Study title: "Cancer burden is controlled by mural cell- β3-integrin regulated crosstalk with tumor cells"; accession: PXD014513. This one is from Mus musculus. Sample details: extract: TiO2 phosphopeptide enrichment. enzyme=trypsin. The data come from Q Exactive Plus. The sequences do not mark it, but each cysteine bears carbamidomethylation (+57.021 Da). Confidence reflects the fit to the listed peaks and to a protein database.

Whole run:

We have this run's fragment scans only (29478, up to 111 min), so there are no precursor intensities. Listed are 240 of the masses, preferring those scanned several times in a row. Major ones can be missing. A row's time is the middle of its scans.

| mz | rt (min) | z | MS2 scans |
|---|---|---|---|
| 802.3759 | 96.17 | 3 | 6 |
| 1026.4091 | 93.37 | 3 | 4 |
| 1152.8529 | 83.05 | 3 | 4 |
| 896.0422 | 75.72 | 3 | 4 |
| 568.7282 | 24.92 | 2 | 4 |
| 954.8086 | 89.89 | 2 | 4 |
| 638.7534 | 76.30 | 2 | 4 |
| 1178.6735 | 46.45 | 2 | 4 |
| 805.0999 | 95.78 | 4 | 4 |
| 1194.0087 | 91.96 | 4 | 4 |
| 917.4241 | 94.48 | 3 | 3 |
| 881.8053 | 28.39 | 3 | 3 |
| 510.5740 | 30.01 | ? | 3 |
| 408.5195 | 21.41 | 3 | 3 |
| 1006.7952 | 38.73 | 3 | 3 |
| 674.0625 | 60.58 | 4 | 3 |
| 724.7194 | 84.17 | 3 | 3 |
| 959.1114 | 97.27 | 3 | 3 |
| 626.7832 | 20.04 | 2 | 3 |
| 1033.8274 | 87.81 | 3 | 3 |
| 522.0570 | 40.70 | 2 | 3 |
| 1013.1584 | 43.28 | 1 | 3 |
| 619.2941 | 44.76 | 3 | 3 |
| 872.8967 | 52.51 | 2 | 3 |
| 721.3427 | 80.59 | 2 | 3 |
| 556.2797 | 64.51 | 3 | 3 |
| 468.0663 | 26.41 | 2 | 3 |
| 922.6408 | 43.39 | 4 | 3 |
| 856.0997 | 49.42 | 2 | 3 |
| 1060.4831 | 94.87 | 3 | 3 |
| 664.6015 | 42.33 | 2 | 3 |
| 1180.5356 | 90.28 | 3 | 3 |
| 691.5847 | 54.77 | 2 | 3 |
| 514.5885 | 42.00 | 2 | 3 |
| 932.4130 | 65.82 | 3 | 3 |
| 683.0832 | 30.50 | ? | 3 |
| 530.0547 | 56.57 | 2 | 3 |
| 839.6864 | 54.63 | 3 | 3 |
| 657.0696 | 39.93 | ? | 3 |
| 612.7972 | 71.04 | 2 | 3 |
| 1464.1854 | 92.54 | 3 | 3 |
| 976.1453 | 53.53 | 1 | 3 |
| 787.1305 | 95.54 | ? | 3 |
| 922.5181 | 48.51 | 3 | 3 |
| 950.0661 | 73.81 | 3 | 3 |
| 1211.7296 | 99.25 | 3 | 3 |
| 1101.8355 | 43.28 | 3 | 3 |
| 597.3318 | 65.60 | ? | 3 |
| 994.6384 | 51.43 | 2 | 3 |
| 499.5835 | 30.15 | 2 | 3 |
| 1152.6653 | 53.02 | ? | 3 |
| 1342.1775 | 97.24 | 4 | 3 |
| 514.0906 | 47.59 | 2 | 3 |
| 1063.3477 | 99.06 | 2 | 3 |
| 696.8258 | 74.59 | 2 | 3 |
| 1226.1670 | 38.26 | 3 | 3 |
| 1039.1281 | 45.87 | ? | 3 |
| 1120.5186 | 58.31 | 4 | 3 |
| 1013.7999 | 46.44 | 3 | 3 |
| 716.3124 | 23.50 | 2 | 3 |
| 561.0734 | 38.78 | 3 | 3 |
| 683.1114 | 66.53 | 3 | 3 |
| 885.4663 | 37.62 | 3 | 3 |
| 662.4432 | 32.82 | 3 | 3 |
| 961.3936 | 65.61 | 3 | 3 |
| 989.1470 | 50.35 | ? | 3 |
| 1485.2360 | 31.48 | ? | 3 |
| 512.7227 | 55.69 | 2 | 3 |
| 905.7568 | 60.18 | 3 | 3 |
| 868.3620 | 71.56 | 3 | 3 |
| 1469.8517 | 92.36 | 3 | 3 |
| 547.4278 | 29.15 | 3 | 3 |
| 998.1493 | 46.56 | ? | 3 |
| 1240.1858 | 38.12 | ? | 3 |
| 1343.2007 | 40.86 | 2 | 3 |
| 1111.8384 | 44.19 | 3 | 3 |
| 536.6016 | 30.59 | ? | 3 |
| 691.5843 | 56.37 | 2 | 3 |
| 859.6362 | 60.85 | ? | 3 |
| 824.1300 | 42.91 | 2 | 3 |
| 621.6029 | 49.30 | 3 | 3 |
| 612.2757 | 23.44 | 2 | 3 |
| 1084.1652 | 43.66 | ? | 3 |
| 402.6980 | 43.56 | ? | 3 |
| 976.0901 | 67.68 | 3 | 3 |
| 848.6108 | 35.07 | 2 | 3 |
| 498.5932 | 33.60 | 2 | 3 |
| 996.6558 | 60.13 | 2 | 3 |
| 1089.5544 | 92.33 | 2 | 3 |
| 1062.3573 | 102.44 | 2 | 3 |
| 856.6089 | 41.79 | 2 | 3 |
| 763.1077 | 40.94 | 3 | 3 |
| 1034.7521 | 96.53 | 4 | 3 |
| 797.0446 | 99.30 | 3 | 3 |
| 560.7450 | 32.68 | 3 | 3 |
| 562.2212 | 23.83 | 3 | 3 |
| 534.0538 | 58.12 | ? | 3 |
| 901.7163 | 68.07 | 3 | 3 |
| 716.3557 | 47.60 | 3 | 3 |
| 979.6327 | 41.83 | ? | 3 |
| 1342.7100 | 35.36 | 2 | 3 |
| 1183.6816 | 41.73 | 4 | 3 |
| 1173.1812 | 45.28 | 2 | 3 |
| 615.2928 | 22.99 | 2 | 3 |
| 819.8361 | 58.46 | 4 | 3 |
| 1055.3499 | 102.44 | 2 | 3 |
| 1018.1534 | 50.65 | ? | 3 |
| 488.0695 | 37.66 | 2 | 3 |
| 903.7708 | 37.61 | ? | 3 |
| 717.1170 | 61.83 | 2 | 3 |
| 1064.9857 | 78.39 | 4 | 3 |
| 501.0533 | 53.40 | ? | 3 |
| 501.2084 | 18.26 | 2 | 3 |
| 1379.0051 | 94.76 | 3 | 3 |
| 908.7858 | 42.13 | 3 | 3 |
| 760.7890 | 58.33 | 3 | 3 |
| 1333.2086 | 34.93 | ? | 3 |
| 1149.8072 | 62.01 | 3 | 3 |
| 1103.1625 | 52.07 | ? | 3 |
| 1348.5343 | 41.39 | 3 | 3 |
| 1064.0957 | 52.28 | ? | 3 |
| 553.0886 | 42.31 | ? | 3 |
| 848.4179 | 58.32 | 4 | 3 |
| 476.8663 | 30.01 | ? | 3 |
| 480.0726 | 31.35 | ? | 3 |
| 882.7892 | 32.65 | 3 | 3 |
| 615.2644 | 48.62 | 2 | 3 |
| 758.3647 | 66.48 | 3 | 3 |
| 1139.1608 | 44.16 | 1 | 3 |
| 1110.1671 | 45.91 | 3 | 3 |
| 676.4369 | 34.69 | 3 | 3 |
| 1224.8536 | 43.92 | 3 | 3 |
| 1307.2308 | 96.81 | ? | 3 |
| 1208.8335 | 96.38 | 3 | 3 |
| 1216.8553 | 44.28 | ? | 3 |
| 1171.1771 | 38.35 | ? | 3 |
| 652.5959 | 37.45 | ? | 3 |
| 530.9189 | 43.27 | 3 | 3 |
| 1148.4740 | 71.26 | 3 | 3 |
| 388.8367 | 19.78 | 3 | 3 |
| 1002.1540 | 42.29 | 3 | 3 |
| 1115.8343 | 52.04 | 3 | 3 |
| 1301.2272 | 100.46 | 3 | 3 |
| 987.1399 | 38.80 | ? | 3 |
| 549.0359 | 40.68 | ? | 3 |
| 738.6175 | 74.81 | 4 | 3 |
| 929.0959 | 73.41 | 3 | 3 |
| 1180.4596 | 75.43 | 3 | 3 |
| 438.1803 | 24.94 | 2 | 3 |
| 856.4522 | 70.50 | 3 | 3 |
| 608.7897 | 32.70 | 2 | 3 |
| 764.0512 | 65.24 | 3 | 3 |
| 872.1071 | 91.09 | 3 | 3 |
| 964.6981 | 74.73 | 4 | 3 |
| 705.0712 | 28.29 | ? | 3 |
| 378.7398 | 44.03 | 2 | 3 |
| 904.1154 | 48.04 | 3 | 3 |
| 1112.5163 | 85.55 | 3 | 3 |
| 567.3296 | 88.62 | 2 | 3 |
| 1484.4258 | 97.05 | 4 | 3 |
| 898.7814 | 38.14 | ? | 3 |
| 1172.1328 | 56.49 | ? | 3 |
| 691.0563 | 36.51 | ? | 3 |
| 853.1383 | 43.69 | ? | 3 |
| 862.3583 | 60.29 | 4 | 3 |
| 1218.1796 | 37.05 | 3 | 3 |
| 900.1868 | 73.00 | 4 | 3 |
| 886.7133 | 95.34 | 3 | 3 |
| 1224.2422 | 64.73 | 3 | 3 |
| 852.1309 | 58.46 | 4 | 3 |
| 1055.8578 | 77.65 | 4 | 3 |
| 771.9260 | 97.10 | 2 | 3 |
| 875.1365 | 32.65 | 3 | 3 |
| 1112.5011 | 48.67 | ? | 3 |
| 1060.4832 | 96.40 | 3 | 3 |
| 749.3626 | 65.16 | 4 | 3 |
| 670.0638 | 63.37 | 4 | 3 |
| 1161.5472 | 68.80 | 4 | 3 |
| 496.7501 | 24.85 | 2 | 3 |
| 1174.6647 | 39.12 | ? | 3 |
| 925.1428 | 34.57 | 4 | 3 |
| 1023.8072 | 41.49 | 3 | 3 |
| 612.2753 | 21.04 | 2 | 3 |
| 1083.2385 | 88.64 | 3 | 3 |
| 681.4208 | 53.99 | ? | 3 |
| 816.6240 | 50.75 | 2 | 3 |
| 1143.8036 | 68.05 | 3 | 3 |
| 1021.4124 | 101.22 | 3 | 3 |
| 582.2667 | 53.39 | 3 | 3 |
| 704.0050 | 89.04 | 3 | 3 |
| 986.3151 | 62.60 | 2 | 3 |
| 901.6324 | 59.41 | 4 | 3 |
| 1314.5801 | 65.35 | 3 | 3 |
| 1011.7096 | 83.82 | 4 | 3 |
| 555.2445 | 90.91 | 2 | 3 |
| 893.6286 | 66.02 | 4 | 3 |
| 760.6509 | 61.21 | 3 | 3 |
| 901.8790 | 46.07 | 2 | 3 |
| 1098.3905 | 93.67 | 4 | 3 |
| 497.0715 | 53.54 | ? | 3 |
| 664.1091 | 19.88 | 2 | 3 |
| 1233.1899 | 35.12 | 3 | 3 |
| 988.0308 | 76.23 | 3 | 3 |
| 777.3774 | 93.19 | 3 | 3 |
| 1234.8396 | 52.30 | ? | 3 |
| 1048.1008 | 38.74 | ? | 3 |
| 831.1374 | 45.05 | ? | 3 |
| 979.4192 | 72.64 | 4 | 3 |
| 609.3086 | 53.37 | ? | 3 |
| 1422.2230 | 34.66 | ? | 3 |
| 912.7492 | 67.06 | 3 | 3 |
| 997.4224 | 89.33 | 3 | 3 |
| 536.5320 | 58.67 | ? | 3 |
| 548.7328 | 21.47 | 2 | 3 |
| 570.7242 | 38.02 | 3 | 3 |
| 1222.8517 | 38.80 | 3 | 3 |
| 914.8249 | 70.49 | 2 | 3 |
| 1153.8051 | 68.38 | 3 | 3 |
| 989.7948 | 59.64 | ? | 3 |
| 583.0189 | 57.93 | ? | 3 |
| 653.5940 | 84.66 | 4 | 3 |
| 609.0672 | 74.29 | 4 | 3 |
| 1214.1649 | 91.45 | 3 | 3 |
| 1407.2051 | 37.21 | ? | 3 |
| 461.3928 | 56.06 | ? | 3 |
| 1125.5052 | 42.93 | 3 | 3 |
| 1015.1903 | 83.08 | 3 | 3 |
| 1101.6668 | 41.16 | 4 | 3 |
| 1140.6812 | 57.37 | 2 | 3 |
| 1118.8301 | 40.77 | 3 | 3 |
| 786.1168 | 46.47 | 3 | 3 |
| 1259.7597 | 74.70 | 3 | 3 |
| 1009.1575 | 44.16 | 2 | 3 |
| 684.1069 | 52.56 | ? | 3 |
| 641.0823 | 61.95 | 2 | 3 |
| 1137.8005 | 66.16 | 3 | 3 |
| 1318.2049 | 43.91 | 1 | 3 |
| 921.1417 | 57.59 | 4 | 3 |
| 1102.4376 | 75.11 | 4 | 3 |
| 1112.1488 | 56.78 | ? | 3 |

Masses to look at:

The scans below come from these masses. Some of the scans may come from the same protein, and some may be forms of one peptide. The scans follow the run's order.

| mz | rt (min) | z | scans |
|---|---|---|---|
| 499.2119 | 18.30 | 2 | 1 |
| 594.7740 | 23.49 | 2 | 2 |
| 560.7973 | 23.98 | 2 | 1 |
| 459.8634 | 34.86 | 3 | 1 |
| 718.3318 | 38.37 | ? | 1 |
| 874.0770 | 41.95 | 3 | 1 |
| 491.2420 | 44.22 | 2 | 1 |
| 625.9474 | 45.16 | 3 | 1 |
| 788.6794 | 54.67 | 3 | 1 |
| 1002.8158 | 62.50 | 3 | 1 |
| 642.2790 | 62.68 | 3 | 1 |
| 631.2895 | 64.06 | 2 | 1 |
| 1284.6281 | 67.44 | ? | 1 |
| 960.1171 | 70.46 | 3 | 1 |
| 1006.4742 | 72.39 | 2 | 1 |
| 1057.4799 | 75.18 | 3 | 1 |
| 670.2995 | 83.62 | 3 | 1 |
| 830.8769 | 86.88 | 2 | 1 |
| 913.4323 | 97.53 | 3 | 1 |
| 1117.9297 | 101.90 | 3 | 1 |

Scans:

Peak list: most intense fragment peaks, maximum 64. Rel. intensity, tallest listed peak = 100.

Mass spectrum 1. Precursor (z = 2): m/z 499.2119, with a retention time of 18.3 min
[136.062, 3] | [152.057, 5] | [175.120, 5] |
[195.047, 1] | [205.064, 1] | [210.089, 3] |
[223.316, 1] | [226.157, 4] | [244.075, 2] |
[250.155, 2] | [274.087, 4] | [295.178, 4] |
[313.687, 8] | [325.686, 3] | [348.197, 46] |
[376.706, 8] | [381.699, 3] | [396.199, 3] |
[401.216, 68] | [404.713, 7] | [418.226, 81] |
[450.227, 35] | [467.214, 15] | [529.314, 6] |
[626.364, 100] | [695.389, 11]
Explained peaks: [(175.120, "y1 +R"), (401.216, "y3 +PE"), (529.314, "y4 +K"), (626.364, "y5 +P"), (313.687, "y5^2"), (205.064, "b2 +M(+15.99)G"), (695.389, "y6-98"), (348.197, "y6-98^2"), (376.706, "y7-98^2"), (274.087, "b3-98"), (450.227, "precursor-98^2"), (467.214, "precursor-64^2"), (226.157, "int(PK)")]
Candidate sequences:
1. M(+15.99)GS(+79.97)PKPER 99%

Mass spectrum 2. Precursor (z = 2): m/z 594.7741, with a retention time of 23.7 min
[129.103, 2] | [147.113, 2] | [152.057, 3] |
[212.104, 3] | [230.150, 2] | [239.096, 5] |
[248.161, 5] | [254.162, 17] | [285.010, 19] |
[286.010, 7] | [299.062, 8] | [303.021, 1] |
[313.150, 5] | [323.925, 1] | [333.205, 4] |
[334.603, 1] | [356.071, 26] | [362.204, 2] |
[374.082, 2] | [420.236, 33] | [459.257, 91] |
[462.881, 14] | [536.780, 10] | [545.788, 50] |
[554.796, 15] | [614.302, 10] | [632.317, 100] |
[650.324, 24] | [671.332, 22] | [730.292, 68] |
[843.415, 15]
Explained peaks: [(147.113, "y1 +K"), (248.161, "y2 +T"), (362.204, "y3 +N"), (459.257, "y4 +P"), (671.332, "y6 +PD"), (254.162, "b2 +RP"), (730.292, "b6"), (129.103, "y1-18"), (230.150, "y2-18"), (333.205, "b3-18"), (420.236, "b4-98"), (632.317, "b6-98"), (843.415, "b8-98"), (545.788, "precursor-98^2"), (212.104, "int(PN)"), (313.150, "int(PNT)")]
Candidate sequences:
1. RPPS(+79.97)PDPNTK 99%

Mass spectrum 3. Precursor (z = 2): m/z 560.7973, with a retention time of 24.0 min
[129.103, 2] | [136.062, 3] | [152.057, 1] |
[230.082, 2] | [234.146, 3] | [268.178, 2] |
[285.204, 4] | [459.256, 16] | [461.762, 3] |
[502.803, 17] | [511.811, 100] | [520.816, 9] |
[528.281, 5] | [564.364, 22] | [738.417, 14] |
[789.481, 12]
Explained peaks: [(234.146, "y2 +SK"), (459.256, "y4 +PQ"), (285.204, "b2 +KR"), (129.103, "y1-18"), (528.281, "y5-98"), (738.417, "y7-98"), (268.178, "b2-17"), (564.364, "b5-98"), (789.481, "b7-98"), (511.811, "precursor-98^2")]
Candidate sequences:
1. KRPLS(+79.97)PQSK 99%

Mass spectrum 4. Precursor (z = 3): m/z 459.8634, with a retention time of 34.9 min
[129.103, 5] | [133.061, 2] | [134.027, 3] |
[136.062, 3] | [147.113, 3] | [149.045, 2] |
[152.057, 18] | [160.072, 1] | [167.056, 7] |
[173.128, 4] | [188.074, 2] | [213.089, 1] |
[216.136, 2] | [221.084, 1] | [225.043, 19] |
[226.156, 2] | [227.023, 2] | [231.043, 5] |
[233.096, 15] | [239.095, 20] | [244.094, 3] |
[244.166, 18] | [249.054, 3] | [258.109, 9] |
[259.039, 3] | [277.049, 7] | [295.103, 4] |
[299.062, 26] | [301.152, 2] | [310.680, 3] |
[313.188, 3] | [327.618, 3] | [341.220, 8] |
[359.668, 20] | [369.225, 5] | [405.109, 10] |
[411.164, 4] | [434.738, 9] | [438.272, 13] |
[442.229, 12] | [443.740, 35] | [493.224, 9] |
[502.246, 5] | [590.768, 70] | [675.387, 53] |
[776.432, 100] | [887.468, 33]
Explained peaks: -
Candidate sequences: unassigned

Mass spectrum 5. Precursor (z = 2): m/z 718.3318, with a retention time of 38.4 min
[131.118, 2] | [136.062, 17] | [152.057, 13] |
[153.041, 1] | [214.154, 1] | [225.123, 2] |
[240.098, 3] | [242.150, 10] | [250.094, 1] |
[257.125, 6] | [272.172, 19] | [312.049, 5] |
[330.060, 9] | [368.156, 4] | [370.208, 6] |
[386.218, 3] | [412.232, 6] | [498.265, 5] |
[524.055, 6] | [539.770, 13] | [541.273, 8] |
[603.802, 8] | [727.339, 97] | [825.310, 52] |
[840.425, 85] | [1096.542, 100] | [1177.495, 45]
Explained peaks: [(272.172, "y2 +PR"), (825.310, "y7"), (242.150, "b2 +IQ"), (370.208, "b3 +Q"), (498.265, "b4 +Q"), (412.232, "y4-98"), (541.273, "y5-98"), (727.339, "y7-98"), (840.425, "y8-98"), (1096.542, "y10-98"), (1177.495, "y10-17"), (225.123, "b2-17"), (214.154, "a2"), (257.125, "int(QQ)")]
Candidate sequences:
1. IQQQLGEEAS(+79.97)PR 99%

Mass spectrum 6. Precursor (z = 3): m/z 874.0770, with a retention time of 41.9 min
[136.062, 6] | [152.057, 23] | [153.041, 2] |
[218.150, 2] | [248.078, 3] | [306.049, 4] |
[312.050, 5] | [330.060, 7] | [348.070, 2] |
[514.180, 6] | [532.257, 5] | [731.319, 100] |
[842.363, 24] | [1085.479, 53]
Explained peaks: [(218.150, "y2 +AK"), (731.319, "y7"), (1085.479, "y10 +PEQ"), (842.363, "y8-17"), (514.180, "int(PGDED)")]
Candidate sequences:
1. KKEGVILTNENAAS(+79.97)PEQPGDEDAK 55%

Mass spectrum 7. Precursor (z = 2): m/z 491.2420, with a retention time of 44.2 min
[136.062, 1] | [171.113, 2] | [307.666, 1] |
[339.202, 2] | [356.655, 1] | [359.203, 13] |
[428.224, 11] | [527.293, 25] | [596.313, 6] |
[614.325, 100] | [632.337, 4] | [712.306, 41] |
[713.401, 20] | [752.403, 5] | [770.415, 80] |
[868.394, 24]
Explained peaks: [(359.203, "y3 +PSR"), (712.306, "y6 +SVS(+79.97)"), (356.655, "y6^2"), (868.394, "y8 +GV"), (171.113, "b2 +LG"), (428.224, "y4-98"), (527.293, "y5-98"), (614.325, "y6-98"), (307.666, "y6-98^2"), (713.401, "y7-98"), (770.415, "y8-98"), (339.202, "b4-18")]
Candidate sequences:
1. LGVSVS(+79.97)PSR 98%

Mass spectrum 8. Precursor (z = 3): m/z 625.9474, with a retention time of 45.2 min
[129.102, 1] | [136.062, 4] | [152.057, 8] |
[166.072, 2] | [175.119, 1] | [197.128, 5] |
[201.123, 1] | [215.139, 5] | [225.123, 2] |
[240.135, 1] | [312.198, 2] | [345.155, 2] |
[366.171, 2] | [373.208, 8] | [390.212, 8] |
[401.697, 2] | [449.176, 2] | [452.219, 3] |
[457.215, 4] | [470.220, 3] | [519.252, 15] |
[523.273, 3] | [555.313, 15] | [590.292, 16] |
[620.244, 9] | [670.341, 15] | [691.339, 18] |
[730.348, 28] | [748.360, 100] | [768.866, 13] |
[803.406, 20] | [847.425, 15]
Explained peaks: [(175.119, "y1 +R"), (390.212, "y3 +SQ"), (519.252, "y4 +E"), (590.292, "y5 +A"), (691.339, "y6 +T"), (748.360, "y7 +G"), (847.425, "y8 +V"), (730.348, "y7-18"), (366.171, "y7-17^2"), (620.244, "b6-98"), (197.128, "int(LT-18)"), (201.123, "int(TV)"), (215.139, "int(LT)")]
Candidate sequences:
1. KASS(+79.97)PS(+79.97)PLTVGTAESQR 60%
2. KAS(+79.97)SPS(+79.97)PLTVGTAESQR 20%
3. KAS(+79.97)S(+79.97)PSPLTVGTAESQR 10%
The doubt is over which residue is modified.

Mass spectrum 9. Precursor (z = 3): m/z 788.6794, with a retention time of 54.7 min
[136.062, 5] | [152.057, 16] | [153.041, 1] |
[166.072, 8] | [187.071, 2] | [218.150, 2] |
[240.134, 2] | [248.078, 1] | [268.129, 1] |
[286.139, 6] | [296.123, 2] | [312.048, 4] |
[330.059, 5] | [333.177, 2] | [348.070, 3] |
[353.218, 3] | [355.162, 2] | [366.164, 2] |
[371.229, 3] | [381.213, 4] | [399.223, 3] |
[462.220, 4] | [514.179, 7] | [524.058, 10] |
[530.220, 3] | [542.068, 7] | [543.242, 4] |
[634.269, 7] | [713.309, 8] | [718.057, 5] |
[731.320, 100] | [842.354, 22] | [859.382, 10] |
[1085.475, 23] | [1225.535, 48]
Explained peaks: [(218.150, "y2 +AK"), (333.177, "y3 +D"), (462.220, "y4 +E"), (634.269, "y6 +GD"), (731.320, "y7 +P"), (366.164, "y7^2"), (859.382, "y8 +Q"), (1085.475, "y10 +PE"), (543.242, "y10^2"), (187.071, "b2 +EG"), (286.139, "b3 +V"), (399.223, "b4 +I"), (713.309, "y7-18"), (842.354, "y8-17"), (1225.535, "y12-98"), (268.129, "b3-18"), (381.213, "b4-18"), (371.229, "a4"), (355.162, "int(PEQ)"), (514.179, "int(PGDED)")]
Candidate sequences:
1. EGVILTNENAAS(+79.97)PEQPGDEDAK 95%

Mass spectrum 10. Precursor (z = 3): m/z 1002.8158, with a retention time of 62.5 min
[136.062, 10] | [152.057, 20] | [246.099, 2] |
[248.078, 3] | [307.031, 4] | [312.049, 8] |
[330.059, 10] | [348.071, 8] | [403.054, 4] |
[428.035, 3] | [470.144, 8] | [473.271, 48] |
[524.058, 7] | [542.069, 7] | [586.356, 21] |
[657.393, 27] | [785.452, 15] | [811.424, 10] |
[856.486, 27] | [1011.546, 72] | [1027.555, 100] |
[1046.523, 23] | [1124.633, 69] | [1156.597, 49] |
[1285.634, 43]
Explained peaks: [(473.271, "y5"), (586.356, "y6 +L"), (657.393, "y7 +A"), (785.452, "y8 +Q"), (856.486, "y9 +A"), (1027.555, "y11 +GN"), (1156.597, "y12 +E"), (1285.634, "y13 +E"), (811.424, "b8"), (1011.546, "b10 +TV"), (1124.633, "b11 +L")]
Candidate sequences:
1. KSAEPLANTVLAS(+79.97)ETEEEGNAQALGPTAK 80%
2. KSAEPLANTVLASET(+79.97)EEEGNAQALGPTAK 10%
The doubt is over which residue is modified.

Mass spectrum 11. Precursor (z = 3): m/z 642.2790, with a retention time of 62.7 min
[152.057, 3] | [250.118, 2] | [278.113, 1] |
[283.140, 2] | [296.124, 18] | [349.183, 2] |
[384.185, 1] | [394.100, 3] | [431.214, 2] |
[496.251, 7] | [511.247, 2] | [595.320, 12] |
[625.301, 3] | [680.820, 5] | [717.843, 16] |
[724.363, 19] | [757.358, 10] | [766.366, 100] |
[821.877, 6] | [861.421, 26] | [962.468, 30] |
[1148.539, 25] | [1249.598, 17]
Explained peaks: [(349.183, "y3 +SSR"), (496.251, "y4 +F"), (595.320, "y5 +V"), (724.363, "y6 +E"), (861.421, "y7 +H"), (431.214, "y7^2"), (962.468, "y8 +T"), (1148.539, "y9 +W"), (1249.598, "y10 +T"), (625.301, "y10^2"), (717.843, "y12^2 +GQ"), (766.366, "y13^2 +P"), (511.247, "y13^3"), (394.100, "b3 +S(+79.97)PE"), (680.820, "y11-17^2"), (757.358, "y13-18^2"), (821.877, "y14-18^2"), (296.124, "b3-98"), (283.140, "int(PGQ)"), (384.185, "int(PGQT)")]
Candidate sequences:
1. S(+79.97)PEPGQTWTHEVFSSR 99%

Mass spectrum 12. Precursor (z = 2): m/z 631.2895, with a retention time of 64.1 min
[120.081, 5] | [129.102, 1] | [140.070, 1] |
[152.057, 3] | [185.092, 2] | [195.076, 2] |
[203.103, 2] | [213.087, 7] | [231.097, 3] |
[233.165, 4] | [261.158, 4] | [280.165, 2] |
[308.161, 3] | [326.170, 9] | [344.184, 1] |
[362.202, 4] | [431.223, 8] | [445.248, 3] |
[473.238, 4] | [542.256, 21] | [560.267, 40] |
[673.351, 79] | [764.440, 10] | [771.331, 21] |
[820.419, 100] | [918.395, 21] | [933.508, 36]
Explained peaks: -
Candidate sequences: none found

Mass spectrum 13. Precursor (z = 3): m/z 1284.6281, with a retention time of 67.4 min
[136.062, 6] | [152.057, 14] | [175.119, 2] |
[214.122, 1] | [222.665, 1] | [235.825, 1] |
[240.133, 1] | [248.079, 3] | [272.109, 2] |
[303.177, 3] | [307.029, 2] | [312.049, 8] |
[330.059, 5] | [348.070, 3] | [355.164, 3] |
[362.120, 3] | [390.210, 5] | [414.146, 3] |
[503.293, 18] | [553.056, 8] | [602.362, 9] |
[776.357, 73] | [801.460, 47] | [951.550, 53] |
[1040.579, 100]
Explained peaks: [(175.119, "y1 +R"), (303.177, "y2 +Q"), (390.210, "y3 +S"), (503.293, "y4 +L"), (602.362, "y5 +V"), (801.460, "y8 +GAA"), (1040.579, "y11 +PAA"), (776.357, "y15^2"), (951.550, "b9"), (240.133, "int(PAA)"), (355.164, "int(EPQ)")]
Candidate sequences:
1. ALEKPVLAEPQEPAASVDTAGPEPSCS(+79.97)PAAGAAVLSQR 50%
2. ALEKPVLAEPQEPAASVDTAGPEPS(+79.97)CSPAAGAAVLSQR 10%
The doubt is over which residue is modified.

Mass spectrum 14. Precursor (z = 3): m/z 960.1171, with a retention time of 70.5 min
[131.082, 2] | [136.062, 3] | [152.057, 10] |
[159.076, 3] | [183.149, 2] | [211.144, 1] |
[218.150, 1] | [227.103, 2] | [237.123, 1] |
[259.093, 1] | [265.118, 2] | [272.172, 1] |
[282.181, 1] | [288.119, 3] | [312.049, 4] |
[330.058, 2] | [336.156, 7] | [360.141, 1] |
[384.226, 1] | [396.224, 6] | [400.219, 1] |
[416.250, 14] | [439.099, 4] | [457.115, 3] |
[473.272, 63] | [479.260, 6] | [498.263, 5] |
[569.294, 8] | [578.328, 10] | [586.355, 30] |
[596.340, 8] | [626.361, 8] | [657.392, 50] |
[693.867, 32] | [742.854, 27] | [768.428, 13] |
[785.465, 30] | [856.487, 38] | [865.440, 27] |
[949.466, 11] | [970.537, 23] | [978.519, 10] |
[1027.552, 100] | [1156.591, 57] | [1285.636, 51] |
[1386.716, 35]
Explained peaks: [(218.150, "y2 +AK"), (416.250, "y4 +PT"), (473.272, "y5 +G"), (586.355, "y6 +L"), (657.392, "y7 +A"), (856.487, "y9 +AQ"), (970.537, "y10 +N"), (1027.552, "y11 +G"), (1156.591, "y12 +E"), (1285.636, "y13 +E"), (159.076, "b2 +SA"), (288.119, "b3 +E"), (569.294, "b6 +PLA"), (768.428, "y8-17"), (384.226, "y8-18^2"), (949.466, "y19-18^2"), (865.440, "b9-98"), (978.519, "b10-98"), (131.082, "a2"), (183.149, "int(PL-28)"), (211.144, "int(PL)"), (227.103, "int(EP)"), (259.093, "int(EE)"), (282.181, "int(PLA)"), (360.141, "int(ETE)"), (396.224, "int(PLAN)")]
Candidate sequences:
1. SAEPLANT(+79.97)VLASETEEEGNAQALGPTAK 50%
2. SAEPLANTVLAS(+79.97)ETEEEGNAQALGPTAK 45%
The doubt is over which residue is modified.

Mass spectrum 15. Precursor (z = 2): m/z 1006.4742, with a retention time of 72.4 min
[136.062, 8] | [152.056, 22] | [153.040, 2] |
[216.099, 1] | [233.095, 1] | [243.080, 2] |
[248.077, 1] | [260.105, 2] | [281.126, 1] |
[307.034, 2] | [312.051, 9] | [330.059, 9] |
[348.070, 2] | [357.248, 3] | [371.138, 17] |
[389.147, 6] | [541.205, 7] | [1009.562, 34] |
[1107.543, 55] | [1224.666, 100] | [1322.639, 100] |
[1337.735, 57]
Explained peaks: [(357.248, "y3 +PIK"), (1107.543, "y9"), (1322.639, "y11 +SQ"), (389.147, "b3 +EMQ"), (1009.562, "y9-98"), (1224.666, "y11-98"), (1337.735, "y12-98"), (243.080, "b2-18"), (371.138, "b3-18"), (233.095, "a2"), (216.099, "int(QS)"), (260.105, "int(MQ)")]
Candidate sequences:
1. EMQSTLSQLNLNES(+79.97)PIK 90%

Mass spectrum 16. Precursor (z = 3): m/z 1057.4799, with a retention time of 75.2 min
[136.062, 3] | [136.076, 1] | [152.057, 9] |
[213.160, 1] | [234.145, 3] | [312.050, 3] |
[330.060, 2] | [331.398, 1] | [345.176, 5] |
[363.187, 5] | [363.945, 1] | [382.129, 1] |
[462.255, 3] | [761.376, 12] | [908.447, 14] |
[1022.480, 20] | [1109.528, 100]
Explained peaks: [(234.145, "y2 +SK"), (363.187, "y3 +E"), (462.255, "y4 +V"), (761.376, "y7 +NNA"), (908.447, "y8 +F"), (1022.480, "y9 +N"), (1109.528, "y10 +S"), (213.160, "b2 +VI"), (345.176, "y3-18"), (136.076, "imm Y")]
Candidate sequences:
1. VITNQYNS(+79.97)PTGLYSSENISNFNNAVESK 50%
2. VITNQYNSPTGLYSS(+79.97)ENISNFNNAVESK 10%
3. VITNQYNSPTGLYS(+79.97)SENISNFNNAVESK 10%
4. VIT(+79.97)NQYNSPTGLYSSENISNFNNAVESK 5%
The doubt is over which residue is modified.

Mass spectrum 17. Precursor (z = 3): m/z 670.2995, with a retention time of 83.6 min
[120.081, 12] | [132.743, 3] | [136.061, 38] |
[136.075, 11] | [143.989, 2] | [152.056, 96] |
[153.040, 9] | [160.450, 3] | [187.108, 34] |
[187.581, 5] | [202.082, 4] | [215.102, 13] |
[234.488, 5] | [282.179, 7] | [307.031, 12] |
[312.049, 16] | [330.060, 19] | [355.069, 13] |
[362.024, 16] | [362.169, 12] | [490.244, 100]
Explained peaks: [(490.244, "y4"), (215.102, "b2 +DV"), (362.169, "b3 +F"), (187.108, "a2"), (202.082, "int(NS)"), (120.081, "imm F"), (136.075, "imm Y")]
Candidate sequences:
1. DVFASYLNSNIQS(+79.97)PSMR 55%

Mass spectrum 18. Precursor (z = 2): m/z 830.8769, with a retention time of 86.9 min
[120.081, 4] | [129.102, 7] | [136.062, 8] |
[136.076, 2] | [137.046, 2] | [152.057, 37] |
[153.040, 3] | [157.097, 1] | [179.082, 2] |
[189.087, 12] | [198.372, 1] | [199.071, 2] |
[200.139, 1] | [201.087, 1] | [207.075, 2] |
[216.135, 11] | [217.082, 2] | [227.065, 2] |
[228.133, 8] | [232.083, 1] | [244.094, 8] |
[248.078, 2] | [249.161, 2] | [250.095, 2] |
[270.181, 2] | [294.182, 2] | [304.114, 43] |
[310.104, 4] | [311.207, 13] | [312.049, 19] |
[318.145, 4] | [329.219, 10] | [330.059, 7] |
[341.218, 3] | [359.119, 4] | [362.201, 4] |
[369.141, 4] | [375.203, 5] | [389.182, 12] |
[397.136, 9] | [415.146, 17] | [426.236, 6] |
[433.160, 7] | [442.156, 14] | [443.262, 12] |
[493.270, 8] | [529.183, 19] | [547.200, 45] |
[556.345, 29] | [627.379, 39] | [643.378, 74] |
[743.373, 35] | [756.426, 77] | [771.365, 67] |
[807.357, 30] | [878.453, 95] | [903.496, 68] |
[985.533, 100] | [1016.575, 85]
Explained peaks: [(216.135, "b2 +SK"), (329.219, "b3 +L"), (443.262, "b4 +N"), (556.345, "b5 +L"), (627.379, "b6 +A"), (756.426, "b7 +E"), (903.496, "b8 +F"), (1016.575, "b9 +L"), (189.087, "y2-98"), (304.114, "y3-98"), (433.160, "y4-98"), (547.200, "y5-98"), (807.357, "y7-98"), (311.207, "b3-18"), (426.236, "b4-17"), (199.071, "int(DT-18)"), (200.139, "int(LN-28)"), (201.087, "int(AE)"), (217.082, "int(DT)"), (228.133, "int(LN)"), (244.094, "int(NE)"), (341.218, "int(LNL)"), (359.119, "int(NED)"), (375.203, "int(FLN)"), (120.081, "imm F")]
Candidate sequences:
1. SKLNLAEFLNEDTS(+79.97) 60%
2. SKLNLAEFLNEDT(+79.97)S 40%
The doubt is over which residue is modified.

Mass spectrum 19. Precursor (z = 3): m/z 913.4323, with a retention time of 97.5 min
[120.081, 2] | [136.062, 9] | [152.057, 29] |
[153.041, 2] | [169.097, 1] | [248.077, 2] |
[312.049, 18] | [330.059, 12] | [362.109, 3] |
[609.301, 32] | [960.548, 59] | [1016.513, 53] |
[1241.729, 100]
Explained peaks: [(960.548, "y10"), (1241.729, "y13 +PAL"), (1016.513, "y21^2"), (609.301, "b6-98"), (169.097, "int(PA)"), (362.109, "int(PPS(+79.97))")]
Candidate sequences:
1. NS(+79.97)PSLQPPS(+79.97)PGSSTPALTSGGILGLSR 25%
2. NS(+79.97)PSLQPPSPGSST(+79.97)PALTSGGILGLSR 10%
3. NS(+79.97)PSLQPPSPGS(+79.97)STPALTSGGILGLSR 5%
4. NSPS(+79.97)LQPPS(+79.97)PGSSTPALTSGGILGLSR 5%
The doubt is over which residue is modified.

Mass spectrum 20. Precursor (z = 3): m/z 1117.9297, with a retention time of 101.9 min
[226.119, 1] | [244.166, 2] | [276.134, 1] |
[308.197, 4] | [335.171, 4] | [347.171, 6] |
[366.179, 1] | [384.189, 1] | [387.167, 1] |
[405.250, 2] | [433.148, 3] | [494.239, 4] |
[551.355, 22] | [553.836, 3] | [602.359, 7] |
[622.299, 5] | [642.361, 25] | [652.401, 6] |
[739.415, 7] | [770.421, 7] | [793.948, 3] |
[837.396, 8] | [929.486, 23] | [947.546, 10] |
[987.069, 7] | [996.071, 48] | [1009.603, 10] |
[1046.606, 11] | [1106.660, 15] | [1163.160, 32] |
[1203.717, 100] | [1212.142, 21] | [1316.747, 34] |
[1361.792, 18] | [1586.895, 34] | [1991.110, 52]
Explained peaks: [(244.166, "y2 +PK"), (551.355, "y5 +PPL"), (652.401, "y6 +T"), (1009.603, "y9 +PLF"), (1106.660, "y10 +P"), (553.836, "y10^2"), (1203.717, "y11 +P"), (602.359, "y11^2"), (1361.792, "y13 +GT"), (1586.895, "y15 +PQ"), (793.948, "y15^2"), (947.546, "y18^2 +PPL"), (996.071, "y19^2 +P"), (1212.142, "y23^2"), (347.171, "b3 +AFQ"), (494.239, "b4 +F"), (622.299, "b5 +Q"), (929.486, "b8 +PPL"), (987.069, "y19-18^2"), (1163.160, "y23-98^2"), (1316.747, "y26-98^2"), (226.119, "int(QP)"), (276.134, "int(FQ)"), (308.197, "int(PPL)"), (384.189, "int(PQGT)"), (405.250, "int(PPLP)"), (433.148, "int(PPGT(+79.97))")]
Candidate sequences:
1. AFQFQPPLPPGT(+79.97)PPPLPQGTPPPLFTPPLPK 90%

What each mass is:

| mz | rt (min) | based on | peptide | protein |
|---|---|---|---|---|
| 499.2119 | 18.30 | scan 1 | M(+15.99)GS(+79.97)PKPER | Zc3h18 |
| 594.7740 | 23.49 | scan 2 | RPPS(+79.97)PDPNTK | Sptbn1 |
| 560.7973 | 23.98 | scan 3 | KRPLS(+79.97)PQSK | Zc3h18 |
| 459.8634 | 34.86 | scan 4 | unknown | - |
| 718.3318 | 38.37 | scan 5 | IQQQLGEEAS(+79.97)PR | Arhgef40 |
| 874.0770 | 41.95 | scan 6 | KKEGVILTNENAAS(+79.97)PEQPGDEDAK (uncertain) | Nsun2, if the peptide is right |
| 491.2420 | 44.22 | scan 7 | LGVSVS(+79.97)PSR | Zc3h18 |
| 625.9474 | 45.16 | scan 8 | KASS(+79.97)PS(+79.97)PLTVGTAESQR (site uncertain) | Dcp1a |
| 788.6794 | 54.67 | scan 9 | EGVILTNENAAS(+79.97)PEQPGDEDAK | Nsun2 |
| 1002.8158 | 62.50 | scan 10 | KSAEPLANTVLAS(+79.97)ETEEEGNAQALGPTAK (site uncertain) | Tcof1 |
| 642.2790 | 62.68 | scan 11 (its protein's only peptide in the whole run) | S(+79.97)PEPGQTWTHEVFSSR | Ahnak (rests on one peptide) |
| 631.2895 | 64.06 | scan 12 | unknown | - |
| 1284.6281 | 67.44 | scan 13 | ALEKPVLAEPQEPAASVDTAGPEPSCS(+79.97)PAAGAAVLSQR (only a guess) | Zcchc8, if the peptide is right |
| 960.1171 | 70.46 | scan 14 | SAEPLANT(+79.97)VLASETEEEGNAQALGPTAK (site uncertain) | Tcof1 |
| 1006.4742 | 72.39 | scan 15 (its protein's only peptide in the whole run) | EMQSTLSQLNLNES(+79.97)PIK | Uimc1 (rests on one peptide) |
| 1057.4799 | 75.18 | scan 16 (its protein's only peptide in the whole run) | VITNQYNS(+79.97)PTGLYSSENISNFNNAVESK (uncertain) | Pdlim1, if the peptide is right (rests on one peptide) |
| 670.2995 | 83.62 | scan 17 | DVFASYLNSNIQS(+79.97)PSMR (uncertain) | Zcchc8, if the peptide is right |
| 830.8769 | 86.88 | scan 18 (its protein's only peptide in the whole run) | SKLNLAEFLNEDTS(+79.97) (site uncertain) | Ncapg (rests on one peptide) |
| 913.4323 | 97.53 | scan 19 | NS(+79.97)PSLQPPS(+79.97)PGSSTPALTSGGILGLSR (only a guess) | Arhgef40, if the peptide is right |
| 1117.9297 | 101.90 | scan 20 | AFQFQPPLPPGT(+79.97)PPPLPQGTPPPLFTPPLPK | Zcchc8 |

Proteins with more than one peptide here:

- Scans 1, 3 and 7: 3 peptides of Zinc finger CCCH domain-containing protein 18 (Zc3h18, Q0P678). These scans cover residues 525-533, 861-868 and 884-892 of its 948 residues.
- Scans 10 and 14: 2 peptides of Treacle protein (Tcof1, O08784). These scans cover residues 157-185 of its 1320 residues.